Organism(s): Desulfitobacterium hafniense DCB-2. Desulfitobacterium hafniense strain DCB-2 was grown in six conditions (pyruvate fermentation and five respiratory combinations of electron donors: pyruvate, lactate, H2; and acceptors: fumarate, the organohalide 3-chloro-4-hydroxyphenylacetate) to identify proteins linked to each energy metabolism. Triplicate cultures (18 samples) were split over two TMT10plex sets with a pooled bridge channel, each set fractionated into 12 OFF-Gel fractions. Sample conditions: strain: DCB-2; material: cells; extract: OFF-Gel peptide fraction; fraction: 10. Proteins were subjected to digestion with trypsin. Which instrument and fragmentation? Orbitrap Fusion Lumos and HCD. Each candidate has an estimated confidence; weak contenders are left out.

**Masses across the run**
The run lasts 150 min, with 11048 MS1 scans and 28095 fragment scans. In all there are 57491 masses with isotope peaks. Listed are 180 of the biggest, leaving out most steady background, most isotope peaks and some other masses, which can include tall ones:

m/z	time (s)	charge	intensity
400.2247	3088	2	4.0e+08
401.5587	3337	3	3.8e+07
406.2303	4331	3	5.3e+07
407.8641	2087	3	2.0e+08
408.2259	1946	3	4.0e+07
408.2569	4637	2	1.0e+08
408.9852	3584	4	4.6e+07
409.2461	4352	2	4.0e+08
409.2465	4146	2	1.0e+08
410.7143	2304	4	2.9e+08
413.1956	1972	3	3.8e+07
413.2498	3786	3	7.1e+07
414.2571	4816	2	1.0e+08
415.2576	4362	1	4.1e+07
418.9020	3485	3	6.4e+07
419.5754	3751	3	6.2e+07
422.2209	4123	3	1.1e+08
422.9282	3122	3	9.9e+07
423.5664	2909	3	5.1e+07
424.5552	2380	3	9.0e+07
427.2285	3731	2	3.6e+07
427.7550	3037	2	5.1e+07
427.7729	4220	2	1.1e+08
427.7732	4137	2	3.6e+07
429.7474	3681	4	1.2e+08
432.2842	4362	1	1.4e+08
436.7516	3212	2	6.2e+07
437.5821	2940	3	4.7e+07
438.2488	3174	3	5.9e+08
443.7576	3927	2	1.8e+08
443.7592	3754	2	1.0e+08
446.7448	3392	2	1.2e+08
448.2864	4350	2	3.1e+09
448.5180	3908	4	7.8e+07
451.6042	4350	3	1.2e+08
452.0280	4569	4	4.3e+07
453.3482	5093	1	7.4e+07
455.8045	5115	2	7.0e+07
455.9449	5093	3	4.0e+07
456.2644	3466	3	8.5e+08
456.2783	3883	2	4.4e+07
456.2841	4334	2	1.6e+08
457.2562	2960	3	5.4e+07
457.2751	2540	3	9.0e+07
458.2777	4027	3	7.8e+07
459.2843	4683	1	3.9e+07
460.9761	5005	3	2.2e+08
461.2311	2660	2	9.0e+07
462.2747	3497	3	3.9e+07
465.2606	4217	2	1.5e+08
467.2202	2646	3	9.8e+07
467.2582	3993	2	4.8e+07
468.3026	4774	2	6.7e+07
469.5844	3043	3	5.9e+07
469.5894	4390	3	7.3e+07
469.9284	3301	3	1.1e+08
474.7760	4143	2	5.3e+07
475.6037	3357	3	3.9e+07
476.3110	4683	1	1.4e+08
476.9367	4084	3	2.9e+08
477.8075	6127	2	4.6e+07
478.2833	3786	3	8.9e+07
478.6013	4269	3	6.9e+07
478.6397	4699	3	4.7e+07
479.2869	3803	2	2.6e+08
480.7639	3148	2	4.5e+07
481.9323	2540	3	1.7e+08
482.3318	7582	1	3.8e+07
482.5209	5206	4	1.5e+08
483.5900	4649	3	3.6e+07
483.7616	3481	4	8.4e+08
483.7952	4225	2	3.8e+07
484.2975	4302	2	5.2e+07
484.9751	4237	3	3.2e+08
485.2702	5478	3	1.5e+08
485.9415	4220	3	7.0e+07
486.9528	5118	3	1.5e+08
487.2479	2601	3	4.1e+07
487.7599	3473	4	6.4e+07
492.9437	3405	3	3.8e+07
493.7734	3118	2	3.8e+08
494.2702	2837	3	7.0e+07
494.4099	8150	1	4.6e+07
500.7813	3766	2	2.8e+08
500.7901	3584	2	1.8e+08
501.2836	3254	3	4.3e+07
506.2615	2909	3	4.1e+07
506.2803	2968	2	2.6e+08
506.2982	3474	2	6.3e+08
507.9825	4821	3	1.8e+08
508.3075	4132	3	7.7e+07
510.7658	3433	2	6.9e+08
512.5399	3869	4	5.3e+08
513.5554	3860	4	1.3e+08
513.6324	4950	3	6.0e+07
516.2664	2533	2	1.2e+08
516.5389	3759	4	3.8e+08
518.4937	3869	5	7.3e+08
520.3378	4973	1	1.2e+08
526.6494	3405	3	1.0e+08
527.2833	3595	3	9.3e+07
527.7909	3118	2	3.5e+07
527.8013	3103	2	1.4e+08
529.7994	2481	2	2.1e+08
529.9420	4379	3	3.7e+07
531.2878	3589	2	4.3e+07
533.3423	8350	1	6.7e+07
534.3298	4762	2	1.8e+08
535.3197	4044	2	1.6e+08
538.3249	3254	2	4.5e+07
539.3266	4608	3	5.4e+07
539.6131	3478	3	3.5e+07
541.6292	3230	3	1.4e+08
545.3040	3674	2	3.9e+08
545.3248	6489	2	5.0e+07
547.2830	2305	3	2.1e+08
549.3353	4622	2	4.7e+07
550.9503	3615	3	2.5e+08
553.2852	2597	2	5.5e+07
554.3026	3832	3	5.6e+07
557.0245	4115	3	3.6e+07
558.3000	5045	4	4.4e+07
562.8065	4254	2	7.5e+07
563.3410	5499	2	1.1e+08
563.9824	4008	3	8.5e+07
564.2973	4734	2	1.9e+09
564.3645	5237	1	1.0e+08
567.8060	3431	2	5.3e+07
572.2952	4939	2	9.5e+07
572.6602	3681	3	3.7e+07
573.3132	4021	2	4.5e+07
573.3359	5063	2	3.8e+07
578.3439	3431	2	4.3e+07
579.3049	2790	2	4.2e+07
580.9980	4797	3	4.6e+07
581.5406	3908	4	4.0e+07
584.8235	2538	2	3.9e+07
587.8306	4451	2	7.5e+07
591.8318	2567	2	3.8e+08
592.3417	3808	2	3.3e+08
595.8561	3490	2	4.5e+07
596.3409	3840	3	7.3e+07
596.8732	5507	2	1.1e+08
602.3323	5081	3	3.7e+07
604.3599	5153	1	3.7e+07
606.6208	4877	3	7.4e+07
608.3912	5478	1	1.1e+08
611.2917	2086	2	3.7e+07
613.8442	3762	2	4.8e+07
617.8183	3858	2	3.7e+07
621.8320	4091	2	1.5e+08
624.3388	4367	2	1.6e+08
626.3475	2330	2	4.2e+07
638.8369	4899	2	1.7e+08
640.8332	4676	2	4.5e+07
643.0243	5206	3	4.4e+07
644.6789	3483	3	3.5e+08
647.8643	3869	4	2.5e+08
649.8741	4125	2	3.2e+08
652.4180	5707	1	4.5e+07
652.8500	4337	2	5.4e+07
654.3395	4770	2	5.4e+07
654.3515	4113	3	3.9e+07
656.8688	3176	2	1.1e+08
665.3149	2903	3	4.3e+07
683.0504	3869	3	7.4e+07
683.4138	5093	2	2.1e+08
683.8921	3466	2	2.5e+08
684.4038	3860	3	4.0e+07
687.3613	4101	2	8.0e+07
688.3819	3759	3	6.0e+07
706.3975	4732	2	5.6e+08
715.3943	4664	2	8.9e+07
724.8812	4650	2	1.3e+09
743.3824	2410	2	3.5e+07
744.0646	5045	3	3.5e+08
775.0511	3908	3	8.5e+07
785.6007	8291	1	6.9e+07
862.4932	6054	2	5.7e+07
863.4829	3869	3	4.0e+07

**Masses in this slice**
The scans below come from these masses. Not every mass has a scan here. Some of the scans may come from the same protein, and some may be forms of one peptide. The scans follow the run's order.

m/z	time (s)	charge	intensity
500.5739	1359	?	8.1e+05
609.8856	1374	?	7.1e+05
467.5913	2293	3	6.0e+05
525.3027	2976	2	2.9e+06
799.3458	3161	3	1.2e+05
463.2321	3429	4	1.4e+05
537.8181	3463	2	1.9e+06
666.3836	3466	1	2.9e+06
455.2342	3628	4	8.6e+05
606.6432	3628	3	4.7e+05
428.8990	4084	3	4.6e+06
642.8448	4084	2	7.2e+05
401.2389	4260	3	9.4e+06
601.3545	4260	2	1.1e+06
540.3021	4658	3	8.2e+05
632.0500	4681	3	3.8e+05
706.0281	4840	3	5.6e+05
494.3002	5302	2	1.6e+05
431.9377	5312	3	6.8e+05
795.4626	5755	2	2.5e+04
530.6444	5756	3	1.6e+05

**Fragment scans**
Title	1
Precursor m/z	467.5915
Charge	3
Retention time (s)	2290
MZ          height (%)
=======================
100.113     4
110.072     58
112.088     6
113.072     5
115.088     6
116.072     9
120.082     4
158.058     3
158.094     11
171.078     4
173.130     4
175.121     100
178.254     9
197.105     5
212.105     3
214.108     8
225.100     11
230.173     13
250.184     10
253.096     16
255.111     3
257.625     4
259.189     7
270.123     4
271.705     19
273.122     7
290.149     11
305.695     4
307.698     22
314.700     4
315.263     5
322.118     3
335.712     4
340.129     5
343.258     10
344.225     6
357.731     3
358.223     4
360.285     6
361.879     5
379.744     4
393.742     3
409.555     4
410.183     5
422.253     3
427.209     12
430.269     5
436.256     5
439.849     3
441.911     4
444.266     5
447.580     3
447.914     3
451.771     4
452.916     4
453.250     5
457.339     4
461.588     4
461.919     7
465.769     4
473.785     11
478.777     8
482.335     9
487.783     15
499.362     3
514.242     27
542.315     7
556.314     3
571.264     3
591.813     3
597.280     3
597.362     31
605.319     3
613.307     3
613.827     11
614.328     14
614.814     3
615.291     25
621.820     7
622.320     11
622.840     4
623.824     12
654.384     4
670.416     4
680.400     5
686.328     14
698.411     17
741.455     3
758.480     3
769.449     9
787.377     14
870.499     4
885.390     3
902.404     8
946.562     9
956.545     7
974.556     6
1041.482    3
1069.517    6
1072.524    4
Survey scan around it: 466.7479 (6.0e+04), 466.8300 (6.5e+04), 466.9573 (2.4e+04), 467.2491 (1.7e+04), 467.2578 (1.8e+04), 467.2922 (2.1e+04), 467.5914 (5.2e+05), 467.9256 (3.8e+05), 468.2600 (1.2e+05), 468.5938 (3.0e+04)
Best match: [+229.1629]-IRDTATSHDR
Match confidence: almost certain, 99%
From: ATP-dependent 6-phosphofructokinase (pfkA, B8FYU5)
Peak annotations:
| m/z | ion |
|---|---|
| 175.12 | y1 |
| 290.15 | y2 |
| 427.21 | y3 |
| 214.11 | y3(2+) |
| 514.24 | y4 |
| 257.63 | y4(2+) |
| 615.29 | y5 |
| 686.33 | y6 |
| 787.38 | y7 |
| 902.40 | y8 |
| 343.26 | b1 |
| 499.36 | b2 |
| 250.18 | b2(2+) |
| 307.70 | b3(2+) |
| 358.22 | b4(2+) |
| 393.74 | b5(2+) |
| 444.27 | b6(2+) |
| 974.56 | b7 |
| 487.78 | b7(2+) |
| 556.31 | b8(2+) |
| 613.83 | b9(2+) |
| 158.09 | y1-NH3 |
| 273.12 | y2-NH3 |
| 410.18 | y3-NH3 |
| 597.28 | y5-H2O |
| 1041.48 | y9-NH3 |
| 482.34 | b2-NH3 |
| 597.36 | b3-NH3 |
| 698.41 | b4-NH3 |
| 769.45 | b5-NH3 |
| 870.50 | b6-NH3 |
| 956.55 | b7-H2O |
| 478.78 | b7-H2O(2+) |
| 605.32 | b9-NH3(2+) |
| 315.26 | a1 |
| 946.56 | a7 |
| 461.59 | p-H2O(3+) |
| 461.92 | p-NH3(3+) |
| 197.11 | int. SH-CO |
| 225.10 | int. SH |
| 253.10 | int. HD |
| 322.12 | int. SHD-H2O |
| 340.13 | int. SHD |
| 110.07 | immonium H |
| 112.09 | immonium R-NH3 |
| 230.17 | cleaved tag |
| 614.33 | b9(2+) isotope |

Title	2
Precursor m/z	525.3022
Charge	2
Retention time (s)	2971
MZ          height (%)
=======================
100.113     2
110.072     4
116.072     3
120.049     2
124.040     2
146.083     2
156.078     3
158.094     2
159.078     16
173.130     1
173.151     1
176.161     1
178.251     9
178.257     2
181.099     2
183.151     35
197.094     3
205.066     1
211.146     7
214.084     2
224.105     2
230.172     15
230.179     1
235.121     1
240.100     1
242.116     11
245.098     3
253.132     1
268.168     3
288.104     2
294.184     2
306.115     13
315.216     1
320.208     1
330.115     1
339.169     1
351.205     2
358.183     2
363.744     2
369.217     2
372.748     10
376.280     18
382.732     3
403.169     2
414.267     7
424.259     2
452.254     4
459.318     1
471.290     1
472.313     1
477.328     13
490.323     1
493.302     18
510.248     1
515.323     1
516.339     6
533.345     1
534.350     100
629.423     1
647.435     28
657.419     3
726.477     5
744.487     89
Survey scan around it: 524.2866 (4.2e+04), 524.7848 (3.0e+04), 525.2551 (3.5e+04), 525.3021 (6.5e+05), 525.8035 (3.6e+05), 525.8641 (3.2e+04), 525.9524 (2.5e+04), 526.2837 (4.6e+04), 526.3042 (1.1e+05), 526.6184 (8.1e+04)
Best match: TGM[+15.9949]PIGTK[+229.1629]
Match confidence: almost certain, 99%
From: Large ribosomal subunit protein uL5 (rplE, B8G1X8)
Peak annotations:
| m/z | ion |
|---|---|
| 376.28 | y1 |
| 477.33 | y2 |
| 534.35 | y3 |
| 647.44 | y4 |
| 744.49 | y5 |
| 372.75 | y5(2+) |
| 159.08 | b2 |
| 306.12 | b3 |
| 403.17 | b4 |
| 459.32 | y2-H2O |
| 516.34 | y3-H2O |
| 629.42 | y4-H2O |
| 315.22 | y4-H2O(2+) |
| 726.48 | y5-H2O |
| 363.74 | y5-H2O(2+) |
| 242.12 | b3-CH4SO |
| 288.10 | b3-H2O |
| 339.17 | b4-CH4SO |
| 452.25 | b5-CH4SO |
| 493.30 | p-CH4SO(2+) |
| 183.15 | int. PI-CO |
| 205.07 | int. GM[+15.9949] |
| 211.15 | int. PI |
| 245.10 | int. M[+15.9949]P |
| 268.17 | int. PIG |
| 358.18 | int. M[+15.9949]PI |
| 369.22 | int. PIGT |
| 230.17 | cleaved tag |

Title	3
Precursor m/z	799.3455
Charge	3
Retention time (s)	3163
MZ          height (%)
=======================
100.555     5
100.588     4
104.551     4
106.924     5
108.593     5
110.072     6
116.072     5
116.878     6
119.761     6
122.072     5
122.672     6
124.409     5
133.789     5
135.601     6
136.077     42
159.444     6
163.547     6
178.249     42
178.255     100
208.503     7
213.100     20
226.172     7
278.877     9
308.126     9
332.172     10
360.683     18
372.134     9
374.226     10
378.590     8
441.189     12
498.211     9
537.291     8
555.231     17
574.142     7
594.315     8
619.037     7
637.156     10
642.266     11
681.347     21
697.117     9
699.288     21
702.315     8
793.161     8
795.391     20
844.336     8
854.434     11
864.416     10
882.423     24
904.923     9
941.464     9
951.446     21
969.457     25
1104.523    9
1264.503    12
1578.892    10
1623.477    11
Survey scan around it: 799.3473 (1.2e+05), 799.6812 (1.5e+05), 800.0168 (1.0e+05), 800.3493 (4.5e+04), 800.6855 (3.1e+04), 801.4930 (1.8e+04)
Best match: [+229.1629]-GSYGSGGSSYGSGGGSYGSGGGGGGHG
Match confidence: almost certain, 99%
From: Keratin, type II cytoskeletal 1 (KRT1, P04264, Homo sapiens) (or a close relative), a common contaminant
Peak annotations:
| m/z | ion |
|---|---|
| 213.10 | y2 |
| 441.19 | y6 |
| 498.21 | y7 |
| 555.23 | y8 |
| 642.27 | y9 |
| 699.29 | y10 |
| 1264.50 | y17 |
| 374.23 | b2 |
| 537.29 | b3 |
| 594.32 | b4 |
| 681.35 | b5 |
| 795.39 | b7 |
| 882.42 | b8 |
| 969.46 | b9 |
| 844.34 | y11-H2O |
| 864.42 | b8-H2O |
| 951.45 | b9-H2O |
| 854.43 | a8 |
| 941.46 | a9 |
| 308.13 | int. SYG |
| 110.07 | immonium H |
| 136.08 | immonium Y |

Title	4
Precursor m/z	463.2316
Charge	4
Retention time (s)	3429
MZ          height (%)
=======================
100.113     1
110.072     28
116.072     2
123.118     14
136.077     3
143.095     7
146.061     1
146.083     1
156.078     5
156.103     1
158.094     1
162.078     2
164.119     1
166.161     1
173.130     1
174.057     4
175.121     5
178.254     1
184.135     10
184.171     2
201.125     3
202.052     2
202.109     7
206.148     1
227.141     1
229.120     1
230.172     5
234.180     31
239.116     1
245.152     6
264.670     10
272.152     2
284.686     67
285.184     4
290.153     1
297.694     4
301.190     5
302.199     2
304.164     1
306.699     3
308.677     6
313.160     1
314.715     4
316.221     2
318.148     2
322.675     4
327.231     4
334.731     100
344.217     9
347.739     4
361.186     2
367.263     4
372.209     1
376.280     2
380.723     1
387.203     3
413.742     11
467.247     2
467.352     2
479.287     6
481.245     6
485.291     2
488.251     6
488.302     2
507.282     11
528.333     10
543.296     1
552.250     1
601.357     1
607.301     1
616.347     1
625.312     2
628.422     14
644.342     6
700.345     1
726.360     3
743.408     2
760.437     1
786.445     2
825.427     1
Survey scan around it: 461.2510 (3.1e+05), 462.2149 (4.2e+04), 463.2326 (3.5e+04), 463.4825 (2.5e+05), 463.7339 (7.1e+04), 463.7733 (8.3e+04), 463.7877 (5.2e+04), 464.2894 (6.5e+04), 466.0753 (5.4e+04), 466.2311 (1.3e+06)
Best match: [+229.1629]-NYHVW[+31.9898]VTHTM[+15.9949]ER
Match confidence: more likely than not, 75%
From: 4-diphosphocytidyl-2-C-methyl-D-erythritol kinase (ispE, B8FY51), if the peptide is right
Peak annotations:
| m/z | ion |
|---|---|
| 175.12 | y1 |
| 304.16 | y2 |
| 552.25 | y4 |
| 344.22 | b1 |
| 507.28 | b2 |
| 644.34 | b3 |
| 322.68 | b3(2+) |
| 743.41 | b4 |
| 372.21 | b4(2+) |
| 481.25 | b5(2+) |
| 158.09 | y1-NH3 |
| 387.20 | y3-CH4SO |
| 488.25 | y4-CH4SO |
| 625.31 | y5-CH4SO |
| 726.36 | y6-CH4SO |
| 825.43 | y7-CH4SO |
| 316.22 | a1 |
| 479.29 | a2 |
| 616.35 | a3 |
| 110.07 | immonium H |
| 136.08 | immonium Y |
| 230.17 | cleaved tag |

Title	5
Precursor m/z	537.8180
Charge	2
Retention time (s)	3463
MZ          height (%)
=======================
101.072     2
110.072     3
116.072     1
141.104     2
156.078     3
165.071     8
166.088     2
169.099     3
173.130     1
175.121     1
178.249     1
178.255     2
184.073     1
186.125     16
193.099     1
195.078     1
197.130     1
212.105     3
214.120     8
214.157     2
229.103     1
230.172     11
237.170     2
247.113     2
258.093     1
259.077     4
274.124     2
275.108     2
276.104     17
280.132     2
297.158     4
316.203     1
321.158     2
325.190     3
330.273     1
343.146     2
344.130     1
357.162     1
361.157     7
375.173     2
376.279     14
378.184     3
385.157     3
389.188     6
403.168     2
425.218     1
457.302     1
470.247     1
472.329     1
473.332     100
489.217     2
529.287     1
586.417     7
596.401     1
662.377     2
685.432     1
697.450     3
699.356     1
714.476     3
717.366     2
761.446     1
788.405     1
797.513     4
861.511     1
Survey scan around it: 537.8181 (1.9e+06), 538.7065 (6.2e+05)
Best match: NVM[+15.9949]QIPK[+229.1629]
Match confidence: almost certain, 98%
From: Large ribosomal subunit protein uL5 (rplE, B8G1X8)
Peak annotations:
| m/z | ion |
|---|---|
| 376.28 | y1 |
| 473.33 | y2 |
| 586.42 | y3 |
| 714.48 | y4 |
| 861.51 | y5 |
| 214.12 | b2 |
| 361.16 | b3 |
| 489.22 | b4 |
| 699.36 | b6 |
| 697.45 | y4-NH3 |
| 797.51 | y5-CH4SO |
| 297.16 | b3-CH4SO |
| 343.15 | b3-H2O |
| 344.13 | b3-NH3 |
| 425.22 | b4-CH4SO |
| 186.13 | a2 |
| 247.11 | int. VM[+15.9949] |
| 276.10 | int. M[+15.9949]Q |
| 375.17 | int. VM[+15.9949]Q |
| 389.19 | int. M[+15.9949]QI |
| 101.07 | immonium Q |
| 230.17 | cleaved tag |

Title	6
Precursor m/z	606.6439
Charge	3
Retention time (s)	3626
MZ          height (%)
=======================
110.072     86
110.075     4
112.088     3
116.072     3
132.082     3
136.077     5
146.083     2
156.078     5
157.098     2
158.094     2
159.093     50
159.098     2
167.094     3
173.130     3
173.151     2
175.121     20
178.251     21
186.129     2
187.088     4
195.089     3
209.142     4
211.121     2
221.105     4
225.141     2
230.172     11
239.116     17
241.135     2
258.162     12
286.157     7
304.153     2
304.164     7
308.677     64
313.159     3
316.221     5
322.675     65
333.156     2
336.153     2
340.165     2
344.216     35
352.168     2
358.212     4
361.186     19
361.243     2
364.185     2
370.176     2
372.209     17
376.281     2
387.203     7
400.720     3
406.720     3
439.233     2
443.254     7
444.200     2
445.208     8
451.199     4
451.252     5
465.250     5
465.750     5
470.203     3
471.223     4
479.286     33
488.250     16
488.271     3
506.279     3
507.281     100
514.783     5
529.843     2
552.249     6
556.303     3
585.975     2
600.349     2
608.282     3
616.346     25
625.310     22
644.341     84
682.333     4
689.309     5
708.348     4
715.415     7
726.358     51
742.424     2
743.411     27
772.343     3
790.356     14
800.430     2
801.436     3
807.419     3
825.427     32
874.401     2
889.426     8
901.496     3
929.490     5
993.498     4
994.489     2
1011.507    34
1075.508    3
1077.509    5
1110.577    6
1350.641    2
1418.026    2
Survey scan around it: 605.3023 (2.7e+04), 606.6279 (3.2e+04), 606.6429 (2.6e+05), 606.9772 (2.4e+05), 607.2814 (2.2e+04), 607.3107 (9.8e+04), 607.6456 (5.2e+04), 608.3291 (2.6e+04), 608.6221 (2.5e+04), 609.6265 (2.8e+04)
Best match: [+229.1629]-NYHVWVTHTM[+15.9949]ER
Match confidence: almost certain, 99%
From: 4-diphosphocytidyl-2-C-methyl-D-erythritol kinase (ispE, B8FY51)
Peak annotations:
| m/z | ion |
|---|---|
| 175.12 | y1 |
| 304.16 | y2 |
| 451.20 | y3 |
| 552.25 | y4 |
| 689.31 | y5 |
| 790.36 | y6 |
| 889.43 | y7 |
| 1075.51 | y8 |
| 344.22 | b1 |
| 507.28 | b2 |
| 644.34 | b3 |
| 322.68 | b3(2+) |
| 743.41 | b4 |
| 372.21 | b4(2+) |
| 929.49 | b5 |
| 465.25 | b5(2+) |
| 514.78 | b6(2+) |
| 158.09 | y1-NH3 |
| 286.16 | y2-H2O |
| 387.20 | y3-CH4SO |
| 488.25 | y4-CH4SO |
| 625.31 | y5-CH4SO |
| 336.15 | y5-H2O(2+) |
| 726.36 | y6-CH4SO |
| 772.34 | y6-H2O |
| 825.43 | y7-CH4SO |
| 1011.51 | y8-CH4SO |
| 1110.58 | y9-CH4SO |
| 556.30 | b7-H2O(2+) |
| 316.22 | a1 |
| 479.29 | a2 |
| 616.35 | a3 |
| 715.42 | a4 |
| 901.50 | a5 |
| 211.12 | int. TH-CO |
| 221.11 | int. TH-H2O |
| 239.12 | int. TH |
| 340.17 | int. THT |
| 439.23 | int. VTHT |
| 110.07 | immonium H |
| 112.09 | immonium R-NH3 |
| 136.08 | immonium Y |
| 159.09 | immonium W |
| 230.17 | cleaved tag |
| 465.75 | b5(2+) isotope |

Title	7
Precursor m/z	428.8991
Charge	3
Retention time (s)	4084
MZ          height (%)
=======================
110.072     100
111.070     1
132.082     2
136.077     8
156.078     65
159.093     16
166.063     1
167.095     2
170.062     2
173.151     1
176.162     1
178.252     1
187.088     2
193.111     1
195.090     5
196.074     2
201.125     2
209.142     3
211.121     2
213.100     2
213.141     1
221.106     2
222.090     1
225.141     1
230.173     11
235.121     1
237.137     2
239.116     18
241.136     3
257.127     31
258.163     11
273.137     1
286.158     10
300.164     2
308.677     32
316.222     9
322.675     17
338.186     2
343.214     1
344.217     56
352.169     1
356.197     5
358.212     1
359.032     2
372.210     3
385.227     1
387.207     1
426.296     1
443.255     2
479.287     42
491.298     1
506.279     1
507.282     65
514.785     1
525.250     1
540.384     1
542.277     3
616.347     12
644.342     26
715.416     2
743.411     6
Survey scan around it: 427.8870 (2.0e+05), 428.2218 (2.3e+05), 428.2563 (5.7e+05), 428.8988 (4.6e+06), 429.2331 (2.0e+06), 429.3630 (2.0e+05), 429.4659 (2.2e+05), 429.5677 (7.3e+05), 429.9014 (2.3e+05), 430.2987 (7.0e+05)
Compared with scan 6, this peptide measures about 533.23 Da lighter. Shared peaks include that scan's b1, b2, b3, b3(2+), b4, b4(2+) and b6(2+). Shifted by that mass: that scan's y5 to 156.08 (y1 here), y6 to 257.13 (y2 here), y7 to 356.20 (y3 here), y8 to 542.28 (y4 here).
Best match: [+229.1629]-NYHVWVTH
Match confidence: almost certain, 99%
From: 4-diphosphocytidyl-2-C-methyl-D-erythritol kinase (ispE, B8FY51)
Peak annotations:
| m/z | ion |
|---|---|
| 156.08 | y1 |
| 257.13 | y2 |
| 356.20 | y3 |
| 542.28 | y4 |
| 344.22 | b1 |
| 507.28 | b2 |
| 644.34 | b3 |
| 322.68 | b3(2+) |
| 743.41 | b4 |
| 372.21 | b4(2+) |
| 514.79 | b6(2+) |
| 239.12 | y2-H2O |
| 338.19 | y3-H2O |
| 316.22 | a1 |
| 479.29 | a2 |
| 616.35 | a3 |
| 715.42 | a4 |
| 201.13 | int. VT |
| 209.14 | int. HV-CO |
| 237.14 | int. HV |
| 258.16 | int. VW-CO |
| 286.16 | int. VW |
| 385.23 | int. VWV |
| 387.21 | int. WVT |
| 110.07 | immonium H |
| 136.08 | immonium Y |
| 159.09 | immonium W |
| 230.17 | cleaved tag |

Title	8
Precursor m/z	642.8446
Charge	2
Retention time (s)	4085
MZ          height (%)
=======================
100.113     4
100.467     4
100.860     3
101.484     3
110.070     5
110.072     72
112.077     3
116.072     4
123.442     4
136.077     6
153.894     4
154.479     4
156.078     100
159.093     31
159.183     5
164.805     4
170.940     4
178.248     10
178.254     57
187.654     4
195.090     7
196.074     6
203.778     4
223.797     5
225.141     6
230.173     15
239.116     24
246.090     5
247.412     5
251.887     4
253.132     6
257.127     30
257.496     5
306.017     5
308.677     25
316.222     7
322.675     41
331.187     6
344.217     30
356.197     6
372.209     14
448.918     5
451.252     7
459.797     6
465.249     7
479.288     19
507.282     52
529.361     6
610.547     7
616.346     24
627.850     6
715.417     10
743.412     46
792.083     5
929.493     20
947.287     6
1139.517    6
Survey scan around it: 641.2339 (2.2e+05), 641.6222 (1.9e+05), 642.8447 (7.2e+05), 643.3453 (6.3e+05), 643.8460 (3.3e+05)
Same neutral mass as scan 7, at another charge and at about the same time. Shared peaks include scan 7's b1, b2, b4, b4(2+), y1, y2 and y3.
Best match: [+229.1629]-NYHVWVTH
Match confidence: almost certain, 99%
From: 4-diphosphocytidyl-2-C-methyl-D-erythritol kinase (ispE, B8FY51)
Peak annotations:
| m/z | ion |
|---|---|
| 156.08 | y1 |
| 257.13 | y2 |
| 356.20 | y3 |
| 344.22 | b1 |
| 507.28 | b2 |
| 743.41 | b4 |
| 372.21 | b4(2+) |
| 929.49 | b5 |
| 465.25 | b5(2+) |
| 239.12 | y2-H2O |
| 316.22 | a1 |
| 479.29 | a2 |
| 616.35 | a3 |
| 715.42 | a4 |
| 110.07 | immonium H |
| 136.08 | immonium Y |
| 159.09 | immonium W |
| 230.17 | cleaved tag |

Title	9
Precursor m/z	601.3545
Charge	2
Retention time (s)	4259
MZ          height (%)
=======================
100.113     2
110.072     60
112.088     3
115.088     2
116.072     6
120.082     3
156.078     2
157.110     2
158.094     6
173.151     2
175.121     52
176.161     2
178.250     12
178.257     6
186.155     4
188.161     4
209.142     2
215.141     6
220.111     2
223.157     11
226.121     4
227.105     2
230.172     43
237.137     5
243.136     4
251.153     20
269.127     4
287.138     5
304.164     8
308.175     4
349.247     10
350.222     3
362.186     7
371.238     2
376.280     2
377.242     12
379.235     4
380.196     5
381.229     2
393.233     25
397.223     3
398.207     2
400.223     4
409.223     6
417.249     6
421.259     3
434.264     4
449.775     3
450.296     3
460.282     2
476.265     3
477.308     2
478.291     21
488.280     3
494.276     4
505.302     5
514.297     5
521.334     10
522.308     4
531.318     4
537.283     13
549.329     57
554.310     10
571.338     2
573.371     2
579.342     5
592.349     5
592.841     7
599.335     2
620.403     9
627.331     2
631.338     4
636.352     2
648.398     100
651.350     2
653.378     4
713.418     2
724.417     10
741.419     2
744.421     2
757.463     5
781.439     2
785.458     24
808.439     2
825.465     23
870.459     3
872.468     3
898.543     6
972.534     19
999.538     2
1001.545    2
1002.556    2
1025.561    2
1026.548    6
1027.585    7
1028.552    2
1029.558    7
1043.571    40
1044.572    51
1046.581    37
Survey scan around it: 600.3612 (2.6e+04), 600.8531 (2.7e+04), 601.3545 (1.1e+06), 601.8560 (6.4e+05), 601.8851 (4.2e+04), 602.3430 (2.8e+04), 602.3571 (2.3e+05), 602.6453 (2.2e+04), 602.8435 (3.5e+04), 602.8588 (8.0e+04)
Best match: [+229.1629]-FTAVHLER
Match confidence: almost certain, 99%
From: Binding-protein-dependent transport systems inner membrane component (Dhaf_2581, B8FV99)
Peak annotations:
| m/z | ion |
|---|---|
| 175.12 | y1 |
| 304.16 | y2 |
| 417.25 | y3 |
| 554.31 | y4 |
| 653.38 | y5 |
| 724.42 | y6 |
| 825.47 | y7 |
| 377.24 | b1 |
| 478.29 | b2 |
| 549.33 | b3 |
| 648.40 | b4 |
| 785.46 | b5 |
| 393.23 | b5(2+) |
| 898.54 | b6 |
| 449.78 | b6(2+) |
| 1027.59 | b7 |
| 514.30 | b7(2+) |
| 157.11 | y1-H2O |
| 158.09 | y1-NH3 |
| 287.14 | y2-NH3 |
| 400.22 | y3-NH3 |
| 537.28 | y4-NH3 |
| 636.35 | y5-NH3 |
| 808.44 | y7-NH3 |
| 460.28 | b2-H2O |
| 531.32 | b3-H2O |
| 349.25 | a1 |
| 450.30 | a2 |
| 521.33 | a3 |
| 620.40 | a4 |
| 757.46 | a5 |
| 592.35 | p-H2O(2+) |
| 592.84 | p-NH3(2+) |
| 209.14 | int. VH-CO |
| 215.14 | int. LE-CO |
| 223.16 | int. HL-CO |
| 237.14 | int. VH |
| 243.14 | int. LE |
| 251.15 | int. HL |
| 308.18 | int. AVH |
| 350.22 | int. VHL |
| 362.19 | int. HLE-H2O |
| 380.20 | int. HLE |
| 409.22 | int. TAVH |
| 421.26 | int. AVHL |
| 110.07 | immonium H |
| 112.09 | immonium R-NH3 |
| 120.08 | immonium F |
| 230.17 | cleaved tag |

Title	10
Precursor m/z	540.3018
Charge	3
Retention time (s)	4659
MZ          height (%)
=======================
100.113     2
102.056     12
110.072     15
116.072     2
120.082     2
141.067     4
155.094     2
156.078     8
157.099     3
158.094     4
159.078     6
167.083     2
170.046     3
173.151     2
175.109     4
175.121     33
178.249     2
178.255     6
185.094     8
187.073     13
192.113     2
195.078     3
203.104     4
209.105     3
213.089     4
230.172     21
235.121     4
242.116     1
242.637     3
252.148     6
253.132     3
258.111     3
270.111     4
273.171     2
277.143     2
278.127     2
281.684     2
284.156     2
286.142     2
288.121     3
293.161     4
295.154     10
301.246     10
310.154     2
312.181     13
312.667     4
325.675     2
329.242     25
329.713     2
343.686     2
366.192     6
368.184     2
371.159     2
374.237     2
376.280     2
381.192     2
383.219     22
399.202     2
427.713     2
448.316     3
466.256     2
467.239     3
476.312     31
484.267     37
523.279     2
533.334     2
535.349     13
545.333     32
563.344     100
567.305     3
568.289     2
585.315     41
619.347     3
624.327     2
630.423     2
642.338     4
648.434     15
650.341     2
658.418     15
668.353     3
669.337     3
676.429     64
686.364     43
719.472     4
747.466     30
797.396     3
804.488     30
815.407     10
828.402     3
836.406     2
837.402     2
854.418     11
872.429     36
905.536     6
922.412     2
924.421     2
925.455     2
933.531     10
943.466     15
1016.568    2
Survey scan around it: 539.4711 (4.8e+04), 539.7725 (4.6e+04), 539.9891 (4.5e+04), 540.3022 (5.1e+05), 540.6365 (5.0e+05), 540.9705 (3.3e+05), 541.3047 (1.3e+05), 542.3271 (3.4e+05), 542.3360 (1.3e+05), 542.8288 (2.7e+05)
Best match: [+229.1629]-VFSLAGETTTAHR
Match confidence: almost certain, 99%
From: CoA-binding protein-like protein (Dhaf_3444, B8FPN0)
Peak annotations:
| m/z | ion |
|---|---|
| 175.12 | y1 |
| 312.18 | y2 |
| 383.22 | y3 |
| 192.11 | y3(2+) |
| 484.27 | y4 |
| 242.64 | y4(2+) |
| 585.32 | y5 |
| 293.16 | y5(2+) |
| 686.36 | y6 |
| 343.69 | y6(2+) |
| 815.41 | y7 |
| 872.43 | y8 |
| 943.47 | y9 |
| 329.24 | b1 |
| 476.31 | b2 |
| 563.34 | b3 |
| 676.43 | b4 |
| 747.47 | b5 |
| 804.49 | b6 |
| 933.53 | b7 |
| 158.09 | y1-NH3 |
| 295.15 | y2-NH3 |
| 366.19 | y3-NH3 |
| 466.26 | y4-H2O |
| 467.24 | y4-NH3 |
| 567.31 | y5-H2O |
| 568.29 | y5-NH3 |
| 284.16 | y5-H2O(2+) |
| 668.35 | y6-H2O |
| 669.34 | y6-NH3 |
| 797.40 | y7-H2O |
| 399.20 | y7-H2O(2+) |
| 854.42 | y8-H2O |
| 427.71 | y8-H2O(2+) |
| 925.46 | y9-H2O |
| 545.33 | b3-H2O |
| 658.42 | b4-H2O |
| 1016.57 | b8-H2O |
| 301.25 | a1 |
| 448.32 | a2 |
| 535.35 | a3 |
| 648.43 | a4 |
| 719.47 | a5 |
| 905.54 | a7 |
| 159.08 | int. GE-CO |
| 175.11 | int. TT-CO |
| 185.09 | int. TT-H2O |
| 187.07 | int. GE |
| 203.10 | int. TT |
| 209.11 | int. AH |
| 258.11 | int. AGE |
| 270.11 | int. GET-H2O |
| 288.12 | int. GET |
| 310.15 | int. TAH |
| 102.06 | immonium E |
| 110.07 | immonium H |
| 120.08 | immonium F |
| 230.17 | cleaved tag |

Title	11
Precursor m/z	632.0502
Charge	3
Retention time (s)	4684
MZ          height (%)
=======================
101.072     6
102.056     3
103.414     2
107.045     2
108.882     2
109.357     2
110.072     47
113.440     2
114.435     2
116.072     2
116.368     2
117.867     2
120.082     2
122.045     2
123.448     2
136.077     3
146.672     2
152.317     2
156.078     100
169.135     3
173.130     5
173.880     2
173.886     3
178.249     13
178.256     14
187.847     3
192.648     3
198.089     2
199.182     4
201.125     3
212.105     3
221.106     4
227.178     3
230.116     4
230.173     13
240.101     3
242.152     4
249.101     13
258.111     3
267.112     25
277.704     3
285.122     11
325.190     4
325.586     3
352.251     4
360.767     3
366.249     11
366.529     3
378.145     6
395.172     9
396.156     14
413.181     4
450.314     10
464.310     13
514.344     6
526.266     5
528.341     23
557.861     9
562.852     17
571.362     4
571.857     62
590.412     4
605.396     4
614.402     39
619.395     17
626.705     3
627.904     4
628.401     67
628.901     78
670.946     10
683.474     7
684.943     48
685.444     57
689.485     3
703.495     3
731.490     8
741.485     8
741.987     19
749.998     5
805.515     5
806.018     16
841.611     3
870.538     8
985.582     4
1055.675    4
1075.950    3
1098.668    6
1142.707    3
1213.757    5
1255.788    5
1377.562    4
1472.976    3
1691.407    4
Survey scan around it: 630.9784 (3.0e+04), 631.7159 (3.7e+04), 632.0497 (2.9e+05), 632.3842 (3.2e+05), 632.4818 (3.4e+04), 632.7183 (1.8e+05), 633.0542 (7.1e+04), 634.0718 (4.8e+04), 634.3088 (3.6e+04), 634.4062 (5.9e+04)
Best match: [+229.1629]-SGK[+229.1629]PVQSLIIQEH
Match confidence: almost certain, 99%
From: Altronate dehydratase (Dhaf_3275, B8G2E3)
Peak annotations:
| m/z | ion |
|---|---|
| 156.08 | y1 |
| 285.12 | y2 |
| 413.18 | y3 |
| 526.27 | y4 |
| 731.49 | b3 |
| 366.25 | b3(2+) |
| 464.31 | b5(2+) |
| 1055.68 | b6 |
| 528.34 | b6(2+) |
| 1142.71 | b7 |
| 571.86 | b7(2+) |
| 1255.79 | b8 |
| 628.40 | b8(2+) |
| 684.94 | b9(2+) |
| 741.49 | b10(2+) |
| 805.52 | b11(2+) |
| 267.11 | y2-H2O |
| 395.17 | y3-H2O |
| 396.16 | y3-NH3 |
| 198.09 | y3-H2O(2+) |
| 562.85 | b7-H2O(2+) |
| 619.40 | b8-H2O(2+) |
| 703.50 | a3 |
| 173.13 | int. SL-CO |
| 199.18 | int. LI-CO |
| 201.13 | int. SL |
| 227.18 | int. LI |
| 230.12 | int. QE-CO |
| 240.10 | int. QE-H2O |
| 242.15 | int. IQ |
| 258.11 | int. QE |
| 325.19 | int. PVQ |
| 101.07 | immonium Q |
| 102.06 | immonium E |
| 110.07 | immonium H |
| 230.17 | cleaved tag |
| 628.90 | b8(2+) isotope |
| 685.44 | b9(2+) isotope |

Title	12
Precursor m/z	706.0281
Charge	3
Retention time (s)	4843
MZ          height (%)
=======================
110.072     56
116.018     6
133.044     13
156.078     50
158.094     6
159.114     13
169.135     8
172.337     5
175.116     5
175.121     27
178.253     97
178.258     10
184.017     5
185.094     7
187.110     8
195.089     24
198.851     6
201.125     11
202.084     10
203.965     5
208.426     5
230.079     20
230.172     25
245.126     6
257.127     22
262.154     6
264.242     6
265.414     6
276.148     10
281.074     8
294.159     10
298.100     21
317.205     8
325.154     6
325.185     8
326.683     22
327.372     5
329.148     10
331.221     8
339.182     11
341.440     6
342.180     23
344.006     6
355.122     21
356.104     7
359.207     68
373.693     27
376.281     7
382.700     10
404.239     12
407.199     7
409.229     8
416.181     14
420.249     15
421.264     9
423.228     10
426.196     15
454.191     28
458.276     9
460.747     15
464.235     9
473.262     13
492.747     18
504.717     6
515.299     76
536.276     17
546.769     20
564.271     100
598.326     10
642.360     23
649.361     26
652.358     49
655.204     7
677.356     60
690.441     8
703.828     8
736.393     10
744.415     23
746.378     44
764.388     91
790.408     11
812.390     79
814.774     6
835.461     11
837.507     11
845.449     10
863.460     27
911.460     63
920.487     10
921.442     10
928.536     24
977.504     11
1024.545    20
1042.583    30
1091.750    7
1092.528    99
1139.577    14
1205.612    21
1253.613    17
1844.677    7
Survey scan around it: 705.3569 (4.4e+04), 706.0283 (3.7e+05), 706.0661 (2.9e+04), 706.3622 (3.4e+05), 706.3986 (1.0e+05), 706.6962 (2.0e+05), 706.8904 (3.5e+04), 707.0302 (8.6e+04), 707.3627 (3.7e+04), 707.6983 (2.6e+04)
Best match: [+229.1629]-SSC[+57.0215]ISVNDIVC[+57.0215]HGVPSR
Match confidence: almost certain, 99%
From: Methionine aminopeptidase (map, B8FQ36)
Peak annotations:
| m/z | ion |
|---|---|
| 175.12 | y1 |
| 262.15 | y2 |
| 359.21 | y3 |
| 458.28 | y4 |
| 515.30 | y5 |
| 652.36 | y6 |
| 326.68 | y6(2+) |
| 812.39 | y7 |
| 911.46 | y8 |
| 1024.55 | y9 |
| 1139.58 | y10 |
| 1253.61 | y11 |
| 317.21 | b1 |
| 404.24 | b2 |
| 564.27 | b3 |
| 677.36 | b4 |
| 764.39 | b5 |
| 863.46 | b6 |
| 977.50 | b7 |
| 1092.53 | b8 |
| 1205.61 | b9 |
| 158.09 | y1-NH3 |
| 245.13 | y2-NH3 |
| 342.18 | y3-NH3 |
| 746.38 | b5-H2O |
| 845.45 | b6-H2O |
| 536.28 | a3 |
| 649.36 | a4 |
| 736.39 | a5 |
| 835.46 | a6 |
| 159.11 | int. SV-CO |
| 185.09 | int. PS |
| 187.11 | int. SV |
| 195.09 | int. HG |
| 201.13 | int. IS |
| 202.08 | int. ND-CO |
| 230.08 | int. ND |
| 294.16 | int. HGV |
| 298.10 | int. C[+57.0215]H |
| 329.15 | int. VND |
| 355.12 | int. C[+57.0215]HG |
| 416.18 | int. SVND |
| 454.19 | int. VC[+57.0215]HG |
| 110.07 | immonium H |
| 133.04 | immonium C(cam) |
| 230.17 | cleaved tag |

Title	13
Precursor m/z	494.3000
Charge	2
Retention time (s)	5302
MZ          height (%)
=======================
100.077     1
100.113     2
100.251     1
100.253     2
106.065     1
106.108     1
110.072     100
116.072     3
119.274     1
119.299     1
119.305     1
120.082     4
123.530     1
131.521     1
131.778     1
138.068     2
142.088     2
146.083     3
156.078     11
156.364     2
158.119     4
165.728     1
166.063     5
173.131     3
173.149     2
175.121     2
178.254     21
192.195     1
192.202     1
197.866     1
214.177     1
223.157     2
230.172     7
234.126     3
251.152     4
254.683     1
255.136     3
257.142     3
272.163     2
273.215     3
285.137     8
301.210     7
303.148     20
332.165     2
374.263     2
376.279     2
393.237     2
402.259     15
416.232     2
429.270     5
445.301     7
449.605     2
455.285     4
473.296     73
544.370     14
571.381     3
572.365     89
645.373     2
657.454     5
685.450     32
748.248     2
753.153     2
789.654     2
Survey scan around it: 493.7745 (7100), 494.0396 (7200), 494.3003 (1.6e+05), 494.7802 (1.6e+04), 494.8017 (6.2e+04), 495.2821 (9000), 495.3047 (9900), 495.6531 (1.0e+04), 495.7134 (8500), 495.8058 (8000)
Best match: [+229.1629]-ATAVLHF
Match confidence: highly likely, 85%
From: Baseplate J family protein (Dhaf_4812, B8FZ55)
Peak annotations:
| m/z | ion |
|---|---|
| 303.15 | y2 |
| 416.23 | y3 |
| 301.21 | b1 |
| 402.26 | b2 |
| 473.30 | b3 |
| 572.37 | b4 |
| 685.45 | b5 |
| 285.14 | y2-H2O |
| 455.29 | b3-H2O |
| 273.22 | a1 |
| 374.26 | a2 |
| 445.30 | a3 |
| 544.37 | a4 |
| 657.45 | a5 |
| 223.16 | int. LH-CO |
| 251.15 | int. LH |
| 272.16 | int. TAV |
| 110.07 | immonium H |
| 120.08 | immonium F |
| 230.17 | cleaved tag |

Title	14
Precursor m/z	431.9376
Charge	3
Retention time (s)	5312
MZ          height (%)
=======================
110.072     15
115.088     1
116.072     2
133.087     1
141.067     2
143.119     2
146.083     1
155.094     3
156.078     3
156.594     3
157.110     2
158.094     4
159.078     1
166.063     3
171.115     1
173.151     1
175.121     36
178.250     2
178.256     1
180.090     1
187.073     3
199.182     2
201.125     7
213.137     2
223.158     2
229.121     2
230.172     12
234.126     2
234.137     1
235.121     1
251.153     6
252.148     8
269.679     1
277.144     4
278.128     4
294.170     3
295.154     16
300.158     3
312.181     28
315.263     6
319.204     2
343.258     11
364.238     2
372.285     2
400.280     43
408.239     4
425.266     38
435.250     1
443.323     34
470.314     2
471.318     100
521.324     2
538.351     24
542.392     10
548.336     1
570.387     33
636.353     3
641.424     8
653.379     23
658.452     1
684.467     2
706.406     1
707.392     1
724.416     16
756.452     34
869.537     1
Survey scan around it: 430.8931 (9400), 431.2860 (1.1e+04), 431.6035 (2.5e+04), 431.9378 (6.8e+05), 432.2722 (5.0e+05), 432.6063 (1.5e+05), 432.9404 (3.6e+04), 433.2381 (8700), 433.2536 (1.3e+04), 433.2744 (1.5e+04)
Best match: [+229.1629]-LGAVADIIHR
Match confidence: almost certain, 99%
From: ATP-dependent 6-phosphofructokinase (pfkA, B8FYU5)
Peak annotations:
| m/z | ion |
|---|---|
| 175.12 | y1 |
| 312.18 | y2 |
| 156.59 | y2(2+) |
| 425.27 | y3 |
| 213.14 | y3(2+) |
| 538.35 | y4 |
| 269.68 | y4(2+) |
| 653.38 | y5 |
| 724.42 | y6 |
| 343.26 | b1 |
| 400.28 | b2 |
| 471.32 | b3 |
| 570.39 | b4 |
| 641.42 | b5 |
| 756.45 | b6 |
| 869.54 | b7 |
| 157.11 | y1-H2O |
| 158.09 | y1-NH3 |
| 294.17 | y2-H2O |
| 295.15 | y2-NH3 |
| 408.24 | y3-NH3 |
| 521.32 | y4-NH3 |
| 636.35 | y5-NH3 |
| 706.41 | y6-H2O |
| 707.39 | y6-NH3 |
| 315.26 | a1 |
| 372.29 | a2 |
| 443.32 | a3 |
| 542.39 | a4 |
| 143.12 | int. AV-CO |
| 159.08 | int. AD-CO |
| 171.12 | int. AV |
| 187.07 | int. AD |
| 201.13 | int. DI-CO |
| 223.16 | int. IH-CO |
| 229.12 | int. DI |
| 251.15 | int. IH |
| 300.16 | int. ADI |
| 364.24 | int. IIH |
| 110.07 | immonium H |
| 230.17 | cleaved tag |

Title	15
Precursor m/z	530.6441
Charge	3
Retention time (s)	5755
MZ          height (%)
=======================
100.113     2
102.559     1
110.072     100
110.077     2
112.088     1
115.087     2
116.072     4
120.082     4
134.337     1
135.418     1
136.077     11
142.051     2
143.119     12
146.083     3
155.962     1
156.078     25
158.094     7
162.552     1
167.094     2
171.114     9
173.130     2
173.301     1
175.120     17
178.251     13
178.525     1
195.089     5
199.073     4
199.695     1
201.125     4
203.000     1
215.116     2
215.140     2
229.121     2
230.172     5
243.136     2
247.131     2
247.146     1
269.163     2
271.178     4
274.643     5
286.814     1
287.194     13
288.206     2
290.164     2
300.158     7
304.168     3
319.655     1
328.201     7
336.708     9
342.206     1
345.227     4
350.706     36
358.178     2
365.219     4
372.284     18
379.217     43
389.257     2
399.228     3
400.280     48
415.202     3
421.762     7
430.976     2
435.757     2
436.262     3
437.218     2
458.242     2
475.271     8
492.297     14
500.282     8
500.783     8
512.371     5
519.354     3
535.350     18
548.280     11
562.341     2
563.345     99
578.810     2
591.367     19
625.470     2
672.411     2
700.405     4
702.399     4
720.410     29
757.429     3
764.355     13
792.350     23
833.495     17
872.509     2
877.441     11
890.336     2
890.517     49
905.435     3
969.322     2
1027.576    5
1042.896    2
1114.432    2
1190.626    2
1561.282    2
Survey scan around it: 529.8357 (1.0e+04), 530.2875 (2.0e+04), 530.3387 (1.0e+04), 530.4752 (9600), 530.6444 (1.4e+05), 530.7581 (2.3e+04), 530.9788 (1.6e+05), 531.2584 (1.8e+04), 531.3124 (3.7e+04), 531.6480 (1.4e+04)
Best match: [+229.1629]-GIYHGLEVFGIR
Match confidence: almost certain, 99%
From: ATP-dependent 6-phosphofructokinase (pfkA, B8FYU5)
Peak annotations:
| m/z | ion |
|---|---|
| 175.12 | y1 |
| 288.21 | y2 |
| 345.23 | y3 |
| 492.30 | y4 |
| 591.37 | y5 |
| 720.41 | y6 |
| 833.50 | y7 |
| 890.52 | y8 |
| 1027.58 | y9 |
| 287.19 | b1 |
| 400.28 | b2 |
| 563.35 | b3 |
| 700.41 | b4 |
| 350.71 | b4(2+) |
| 757.43 | b5 |
| 379.22 | b5(2+) |
| 435.76 | b6(2+) |
| 500.28 | b7(2+) |
| 158.09 | y1-NH3 |
| 271.18 | y2-NH3 |
| 328.20 | y3-NH3 |
| 475.27 | y4-NH3 |
| 702.40 | y6-H2O |
| 872.51 | y8-H2O |
| 372.28 | a2 |
| 535.35 | a3 |
| 672.41 | a4 |
| 143.12 | int. GL-CO |
| 167.09 | int. HG-CO |
| 171.11 | int. GL |
| 195.09 | int. HG |
| 201.13 | int. EV-CO |
| 215.14 | int. LE-CO |
| 229.12 | int. EV |
| 243.14 | int. LE |
| 247.15 | int. VF |
| 300.16 | int. GLE |
| 304.17 | int. VFG |
| 342.21 | int. LEV |
| 399.23 | int. GLEV |
| 437.22 | int. HGLE |
| 110.07 | immonium H |
| 112.09 | immonium R-NH3 |
| 120.08 | immonium F |
| 136.08 | immonium Y |
| 230.17 | cleaved tag |
| 500.78 | b7(2+) isotope |

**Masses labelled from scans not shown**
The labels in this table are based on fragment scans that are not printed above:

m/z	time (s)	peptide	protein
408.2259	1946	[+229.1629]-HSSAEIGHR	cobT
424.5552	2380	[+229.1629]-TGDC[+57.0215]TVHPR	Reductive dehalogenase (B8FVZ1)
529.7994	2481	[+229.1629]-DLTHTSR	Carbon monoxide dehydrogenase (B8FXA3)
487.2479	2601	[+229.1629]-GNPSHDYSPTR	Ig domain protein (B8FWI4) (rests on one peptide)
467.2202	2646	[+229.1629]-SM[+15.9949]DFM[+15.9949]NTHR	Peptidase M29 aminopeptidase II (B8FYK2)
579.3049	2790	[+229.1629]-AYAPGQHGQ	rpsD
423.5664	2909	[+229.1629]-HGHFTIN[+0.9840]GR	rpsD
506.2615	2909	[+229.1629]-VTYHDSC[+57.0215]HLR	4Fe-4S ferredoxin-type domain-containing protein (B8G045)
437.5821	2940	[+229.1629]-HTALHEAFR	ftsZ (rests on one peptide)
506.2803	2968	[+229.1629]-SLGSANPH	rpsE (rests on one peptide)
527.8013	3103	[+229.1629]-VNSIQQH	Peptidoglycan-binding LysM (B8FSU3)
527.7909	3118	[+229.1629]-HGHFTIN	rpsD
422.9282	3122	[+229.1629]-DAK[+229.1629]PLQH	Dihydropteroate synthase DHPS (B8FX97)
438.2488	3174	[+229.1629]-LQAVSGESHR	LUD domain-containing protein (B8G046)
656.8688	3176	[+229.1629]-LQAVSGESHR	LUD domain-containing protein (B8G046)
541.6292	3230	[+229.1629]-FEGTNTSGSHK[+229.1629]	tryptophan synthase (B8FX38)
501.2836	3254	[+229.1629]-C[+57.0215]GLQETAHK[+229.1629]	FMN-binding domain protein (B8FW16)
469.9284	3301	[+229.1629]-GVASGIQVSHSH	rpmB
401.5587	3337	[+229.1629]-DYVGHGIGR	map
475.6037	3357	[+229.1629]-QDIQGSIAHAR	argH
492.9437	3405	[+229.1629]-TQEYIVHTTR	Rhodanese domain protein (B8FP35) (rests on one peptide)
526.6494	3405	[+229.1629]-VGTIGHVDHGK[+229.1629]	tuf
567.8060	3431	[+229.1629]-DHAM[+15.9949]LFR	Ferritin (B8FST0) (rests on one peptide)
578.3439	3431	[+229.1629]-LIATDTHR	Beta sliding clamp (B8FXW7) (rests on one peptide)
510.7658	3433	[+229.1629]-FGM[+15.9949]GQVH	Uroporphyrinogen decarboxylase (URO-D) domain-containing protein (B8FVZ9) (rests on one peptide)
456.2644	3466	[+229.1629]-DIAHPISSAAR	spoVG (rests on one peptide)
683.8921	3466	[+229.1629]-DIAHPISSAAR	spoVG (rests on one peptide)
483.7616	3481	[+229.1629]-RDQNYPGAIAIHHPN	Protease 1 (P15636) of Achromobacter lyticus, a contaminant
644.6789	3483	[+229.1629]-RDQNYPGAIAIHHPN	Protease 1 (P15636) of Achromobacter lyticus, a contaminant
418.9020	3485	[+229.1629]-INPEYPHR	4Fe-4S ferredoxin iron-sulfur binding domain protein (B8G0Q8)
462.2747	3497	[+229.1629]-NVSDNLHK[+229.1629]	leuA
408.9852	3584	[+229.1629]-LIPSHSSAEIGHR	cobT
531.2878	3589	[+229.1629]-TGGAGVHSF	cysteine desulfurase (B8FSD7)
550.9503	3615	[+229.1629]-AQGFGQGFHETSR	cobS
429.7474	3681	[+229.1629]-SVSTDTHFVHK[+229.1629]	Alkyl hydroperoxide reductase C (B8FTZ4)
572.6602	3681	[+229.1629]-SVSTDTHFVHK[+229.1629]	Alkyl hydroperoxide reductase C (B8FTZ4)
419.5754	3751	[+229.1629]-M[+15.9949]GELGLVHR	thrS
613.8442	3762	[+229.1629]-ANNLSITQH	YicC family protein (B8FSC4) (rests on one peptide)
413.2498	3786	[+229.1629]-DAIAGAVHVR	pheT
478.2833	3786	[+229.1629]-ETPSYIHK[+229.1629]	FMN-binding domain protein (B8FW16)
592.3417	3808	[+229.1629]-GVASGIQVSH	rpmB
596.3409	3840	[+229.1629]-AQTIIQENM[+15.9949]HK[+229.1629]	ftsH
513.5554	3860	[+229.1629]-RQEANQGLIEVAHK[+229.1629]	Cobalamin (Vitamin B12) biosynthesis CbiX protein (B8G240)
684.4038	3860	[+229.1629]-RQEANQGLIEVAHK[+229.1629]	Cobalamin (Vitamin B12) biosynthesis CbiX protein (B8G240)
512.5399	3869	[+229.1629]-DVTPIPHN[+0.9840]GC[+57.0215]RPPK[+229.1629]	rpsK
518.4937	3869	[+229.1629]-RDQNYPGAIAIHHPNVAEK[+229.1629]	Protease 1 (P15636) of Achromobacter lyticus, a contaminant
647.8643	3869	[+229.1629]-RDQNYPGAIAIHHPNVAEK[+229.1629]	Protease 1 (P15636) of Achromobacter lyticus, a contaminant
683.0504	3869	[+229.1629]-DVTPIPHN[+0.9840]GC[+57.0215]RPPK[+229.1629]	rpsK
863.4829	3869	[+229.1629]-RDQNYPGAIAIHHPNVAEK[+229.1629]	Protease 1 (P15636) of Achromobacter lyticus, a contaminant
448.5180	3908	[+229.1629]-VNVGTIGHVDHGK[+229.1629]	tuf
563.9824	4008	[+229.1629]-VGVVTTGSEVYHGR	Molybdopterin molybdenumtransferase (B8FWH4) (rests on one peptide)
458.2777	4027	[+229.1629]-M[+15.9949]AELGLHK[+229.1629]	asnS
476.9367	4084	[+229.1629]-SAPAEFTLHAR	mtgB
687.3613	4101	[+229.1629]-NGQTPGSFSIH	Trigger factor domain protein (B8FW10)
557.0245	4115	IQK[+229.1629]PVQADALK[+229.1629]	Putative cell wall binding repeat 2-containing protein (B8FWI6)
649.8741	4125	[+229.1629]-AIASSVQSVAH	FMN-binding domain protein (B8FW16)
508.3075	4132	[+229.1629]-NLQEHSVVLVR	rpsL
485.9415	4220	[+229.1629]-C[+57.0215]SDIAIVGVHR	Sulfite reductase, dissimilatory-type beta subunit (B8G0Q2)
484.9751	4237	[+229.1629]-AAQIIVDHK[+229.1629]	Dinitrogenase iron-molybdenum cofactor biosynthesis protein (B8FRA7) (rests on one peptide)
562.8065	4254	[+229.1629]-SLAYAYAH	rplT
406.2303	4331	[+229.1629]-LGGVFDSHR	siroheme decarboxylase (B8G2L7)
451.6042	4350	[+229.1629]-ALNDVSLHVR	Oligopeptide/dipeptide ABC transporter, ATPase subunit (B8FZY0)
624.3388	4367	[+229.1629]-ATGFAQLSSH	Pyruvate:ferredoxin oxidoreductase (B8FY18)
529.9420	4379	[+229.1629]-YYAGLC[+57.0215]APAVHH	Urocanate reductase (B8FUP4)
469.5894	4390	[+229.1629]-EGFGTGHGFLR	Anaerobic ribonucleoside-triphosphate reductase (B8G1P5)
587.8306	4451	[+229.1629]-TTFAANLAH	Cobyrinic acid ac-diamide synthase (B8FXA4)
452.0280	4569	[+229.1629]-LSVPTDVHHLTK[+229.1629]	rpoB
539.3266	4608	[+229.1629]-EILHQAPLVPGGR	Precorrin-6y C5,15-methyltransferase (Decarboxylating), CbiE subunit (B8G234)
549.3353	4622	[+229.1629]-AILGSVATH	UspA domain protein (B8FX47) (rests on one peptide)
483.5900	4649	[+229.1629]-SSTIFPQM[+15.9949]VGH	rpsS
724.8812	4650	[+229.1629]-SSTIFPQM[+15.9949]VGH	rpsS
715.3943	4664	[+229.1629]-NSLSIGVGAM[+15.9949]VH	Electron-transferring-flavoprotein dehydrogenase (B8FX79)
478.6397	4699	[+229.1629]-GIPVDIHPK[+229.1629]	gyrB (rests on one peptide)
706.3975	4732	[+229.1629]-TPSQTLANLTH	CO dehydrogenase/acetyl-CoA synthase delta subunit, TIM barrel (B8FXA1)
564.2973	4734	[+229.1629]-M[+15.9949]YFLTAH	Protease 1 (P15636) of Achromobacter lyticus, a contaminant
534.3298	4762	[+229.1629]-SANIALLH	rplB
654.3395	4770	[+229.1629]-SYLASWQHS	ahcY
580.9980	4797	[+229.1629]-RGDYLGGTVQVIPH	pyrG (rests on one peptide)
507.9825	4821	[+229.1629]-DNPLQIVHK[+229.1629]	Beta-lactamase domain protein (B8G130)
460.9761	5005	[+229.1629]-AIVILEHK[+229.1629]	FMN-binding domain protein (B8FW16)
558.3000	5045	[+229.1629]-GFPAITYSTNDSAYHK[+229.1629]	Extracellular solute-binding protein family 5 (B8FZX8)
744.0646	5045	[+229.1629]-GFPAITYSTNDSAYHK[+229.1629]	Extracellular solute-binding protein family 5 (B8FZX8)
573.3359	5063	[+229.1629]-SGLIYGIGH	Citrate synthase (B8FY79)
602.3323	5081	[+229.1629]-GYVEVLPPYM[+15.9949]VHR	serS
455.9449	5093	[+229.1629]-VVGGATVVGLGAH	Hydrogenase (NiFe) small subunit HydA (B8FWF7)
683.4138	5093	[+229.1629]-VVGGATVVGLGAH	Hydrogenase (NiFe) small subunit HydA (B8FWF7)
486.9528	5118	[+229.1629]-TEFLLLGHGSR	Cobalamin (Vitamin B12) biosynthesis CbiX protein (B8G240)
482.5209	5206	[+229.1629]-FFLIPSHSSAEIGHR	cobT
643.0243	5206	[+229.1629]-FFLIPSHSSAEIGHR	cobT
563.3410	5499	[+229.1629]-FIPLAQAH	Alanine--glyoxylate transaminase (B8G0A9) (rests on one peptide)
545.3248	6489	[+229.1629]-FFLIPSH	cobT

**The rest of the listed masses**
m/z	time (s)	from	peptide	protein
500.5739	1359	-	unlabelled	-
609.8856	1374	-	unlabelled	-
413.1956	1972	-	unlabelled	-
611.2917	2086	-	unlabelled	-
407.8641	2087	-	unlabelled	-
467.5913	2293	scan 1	[+229.1629]-IRDTATSHDR	pfkA
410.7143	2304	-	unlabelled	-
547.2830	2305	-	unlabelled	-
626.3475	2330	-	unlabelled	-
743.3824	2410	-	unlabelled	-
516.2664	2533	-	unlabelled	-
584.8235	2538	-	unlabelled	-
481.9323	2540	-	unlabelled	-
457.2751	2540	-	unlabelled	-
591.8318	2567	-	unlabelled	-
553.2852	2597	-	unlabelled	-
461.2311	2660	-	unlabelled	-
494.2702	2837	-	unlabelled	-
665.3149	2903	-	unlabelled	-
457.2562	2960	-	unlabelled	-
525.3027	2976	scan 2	TGM[+15.9949]PIGTK[+229.1629]	rplE
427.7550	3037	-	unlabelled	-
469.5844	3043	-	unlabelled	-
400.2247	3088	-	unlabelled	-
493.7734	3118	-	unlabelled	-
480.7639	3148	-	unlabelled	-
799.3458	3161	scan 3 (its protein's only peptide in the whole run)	[+229.1629]-GSYGSGGSSYGSGGGSYGSGGGGGGHG	KRT1 of Homo sapiens (or a close relative), a contaminant (rests on one peptide)
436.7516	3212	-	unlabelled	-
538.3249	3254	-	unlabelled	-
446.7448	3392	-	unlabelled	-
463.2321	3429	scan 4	[+229.1629]-NYHVW[+31.9898]VTHTM[+15.9949]ER (uncertain)	ispE, if the peptide is right
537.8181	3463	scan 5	NVM[+15.9949]QIPK[+229.1629]	rplE
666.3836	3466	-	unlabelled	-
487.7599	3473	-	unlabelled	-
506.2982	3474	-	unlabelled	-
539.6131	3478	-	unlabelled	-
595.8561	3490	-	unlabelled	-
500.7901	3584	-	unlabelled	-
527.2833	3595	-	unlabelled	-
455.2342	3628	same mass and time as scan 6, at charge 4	[+229.1629]-NYHVWVTHTM[+15.9949]ER	ispE
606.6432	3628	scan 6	[+229.1629]-NYHVWVTHTM[+15.9949]ER	ispE
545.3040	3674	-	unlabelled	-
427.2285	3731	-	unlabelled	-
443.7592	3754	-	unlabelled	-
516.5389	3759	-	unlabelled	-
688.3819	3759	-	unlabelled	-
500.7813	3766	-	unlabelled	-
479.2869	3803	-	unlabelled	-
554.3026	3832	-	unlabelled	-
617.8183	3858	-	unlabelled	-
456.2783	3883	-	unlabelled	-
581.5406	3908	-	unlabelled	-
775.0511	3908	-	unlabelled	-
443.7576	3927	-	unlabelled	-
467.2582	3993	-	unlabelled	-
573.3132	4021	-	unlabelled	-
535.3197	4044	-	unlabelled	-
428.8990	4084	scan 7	[+229.1629]-NYHVWVTH	ispE
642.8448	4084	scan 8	[+229.1629]-NYHVWVTH	ispE
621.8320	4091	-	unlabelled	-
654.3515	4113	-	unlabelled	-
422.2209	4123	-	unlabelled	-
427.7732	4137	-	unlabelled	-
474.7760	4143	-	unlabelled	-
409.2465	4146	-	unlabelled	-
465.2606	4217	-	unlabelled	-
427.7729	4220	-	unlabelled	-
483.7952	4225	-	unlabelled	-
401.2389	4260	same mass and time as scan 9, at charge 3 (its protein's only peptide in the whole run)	[+229.1629]-FTAVHLER	Binding-protein-dependent transport systems inner membrane component (B8FV99) (rests on one peptide)
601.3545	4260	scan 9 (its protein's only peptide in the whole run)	[+229.1629]-FTAVHLER	Binding-protein-dependent transport systems inner membrane component (B8FV99) (rests on one peptide)
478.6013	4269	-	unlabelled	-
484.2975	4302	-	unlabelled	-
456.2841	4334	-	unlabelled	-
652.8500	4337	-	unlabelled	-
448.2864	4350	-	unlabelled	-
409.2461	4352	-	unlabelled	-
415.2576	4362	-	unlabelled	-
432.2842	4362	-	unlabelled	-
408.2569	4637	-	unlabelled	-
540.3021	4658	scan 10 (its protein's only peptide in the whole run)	[+229.1629]-VFSLAGETTTAHR	CoA-binding protein-like protein (B8FPN0) (rests on one peptide)
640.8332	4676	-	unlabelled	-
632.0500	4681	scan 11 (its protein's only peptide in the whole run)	[+229.1629]-SGK[+229.1629]PVQSLIIQEH	Altronate dehydratase (B8G2E3) (rests on one peptide)
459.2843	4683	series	likely an ethoxylated polymer, one of a series 44.026 Da apart in neutral mass	-
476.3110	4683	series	likely an ethoxylated polymer, one of a series 44.026 Da apart in neutral mass	-
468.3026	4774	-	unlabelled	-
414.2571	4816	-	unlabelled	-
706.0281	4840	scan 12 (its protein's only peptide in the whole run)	[+229.1629]-SSC[+57.0215]ISVNDIVC[+57.0215]HGVPSR	map (rests on one peptide)
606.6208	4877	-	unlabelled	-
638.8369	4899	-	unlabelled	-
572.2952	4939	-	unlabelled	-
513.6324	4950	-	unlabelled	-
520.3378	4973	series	likely an ethoxylated polymer, one of a series 44.026 Da apart in neutral mass	-
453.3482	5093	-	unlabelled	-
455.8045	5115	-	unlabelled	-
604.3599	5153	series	likely an ethoxylated polymer, one of a series 44.026 Da apart in neutral mass	-
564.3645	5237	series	likely an ethoxylated polymer, one of a series 44.026 Da apart in neutral mass	-
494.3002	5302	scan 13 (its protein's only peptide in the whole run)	[+229.1629]-ATAVLHF	Baseplate J family protein (B8FZ55) (rests on one peptide)
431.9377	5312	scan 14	[+229.1629]-LGAVADIIHR	pfkA
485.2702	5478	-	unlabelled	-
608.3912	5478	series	likely an ethoxylated polymer, one of a series 44.026 Da apart in neutral mass	-
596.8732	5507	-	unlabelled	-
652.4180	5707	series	likely an ethoxylated polymer, one of a series 44.026 Da apart in neutral mass	-
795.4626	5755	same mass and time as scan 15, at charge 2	[+229.1629]-GIYHGLEVFGIR	pfkA
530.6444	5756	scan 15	[+229.1629]-GIYHGLEVFGIR	pfkA
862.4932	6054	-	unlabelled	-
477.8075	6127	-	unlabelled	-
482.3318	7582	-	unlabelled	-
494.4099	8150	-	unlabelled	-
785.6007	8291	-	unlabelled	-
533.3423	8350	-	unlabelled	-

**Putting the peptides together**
- Scans 1, 14 and 15: 3 peptides of ATP-dependent 6-phosphofructokinase (pfkA, B8FYU5). These scans cover residues 31-42, 58-67 and 157-166 of its 323 residues.
- Scans 2 and 5: 2 peptides of Large ribosomal subunit protein uL5 (rplE, B8G1X8). These scans cover residues 24-30 and 81-88 of its 179 residues.
- Scans 6, 7 and 8: 2 peptides of 4-diphosphocytidyl-2-C-methyl-D-erythritol kinase (ispE, B8FY51). These scans cover residues 274-285 of its 290 residues. Scan 4 may belong here too.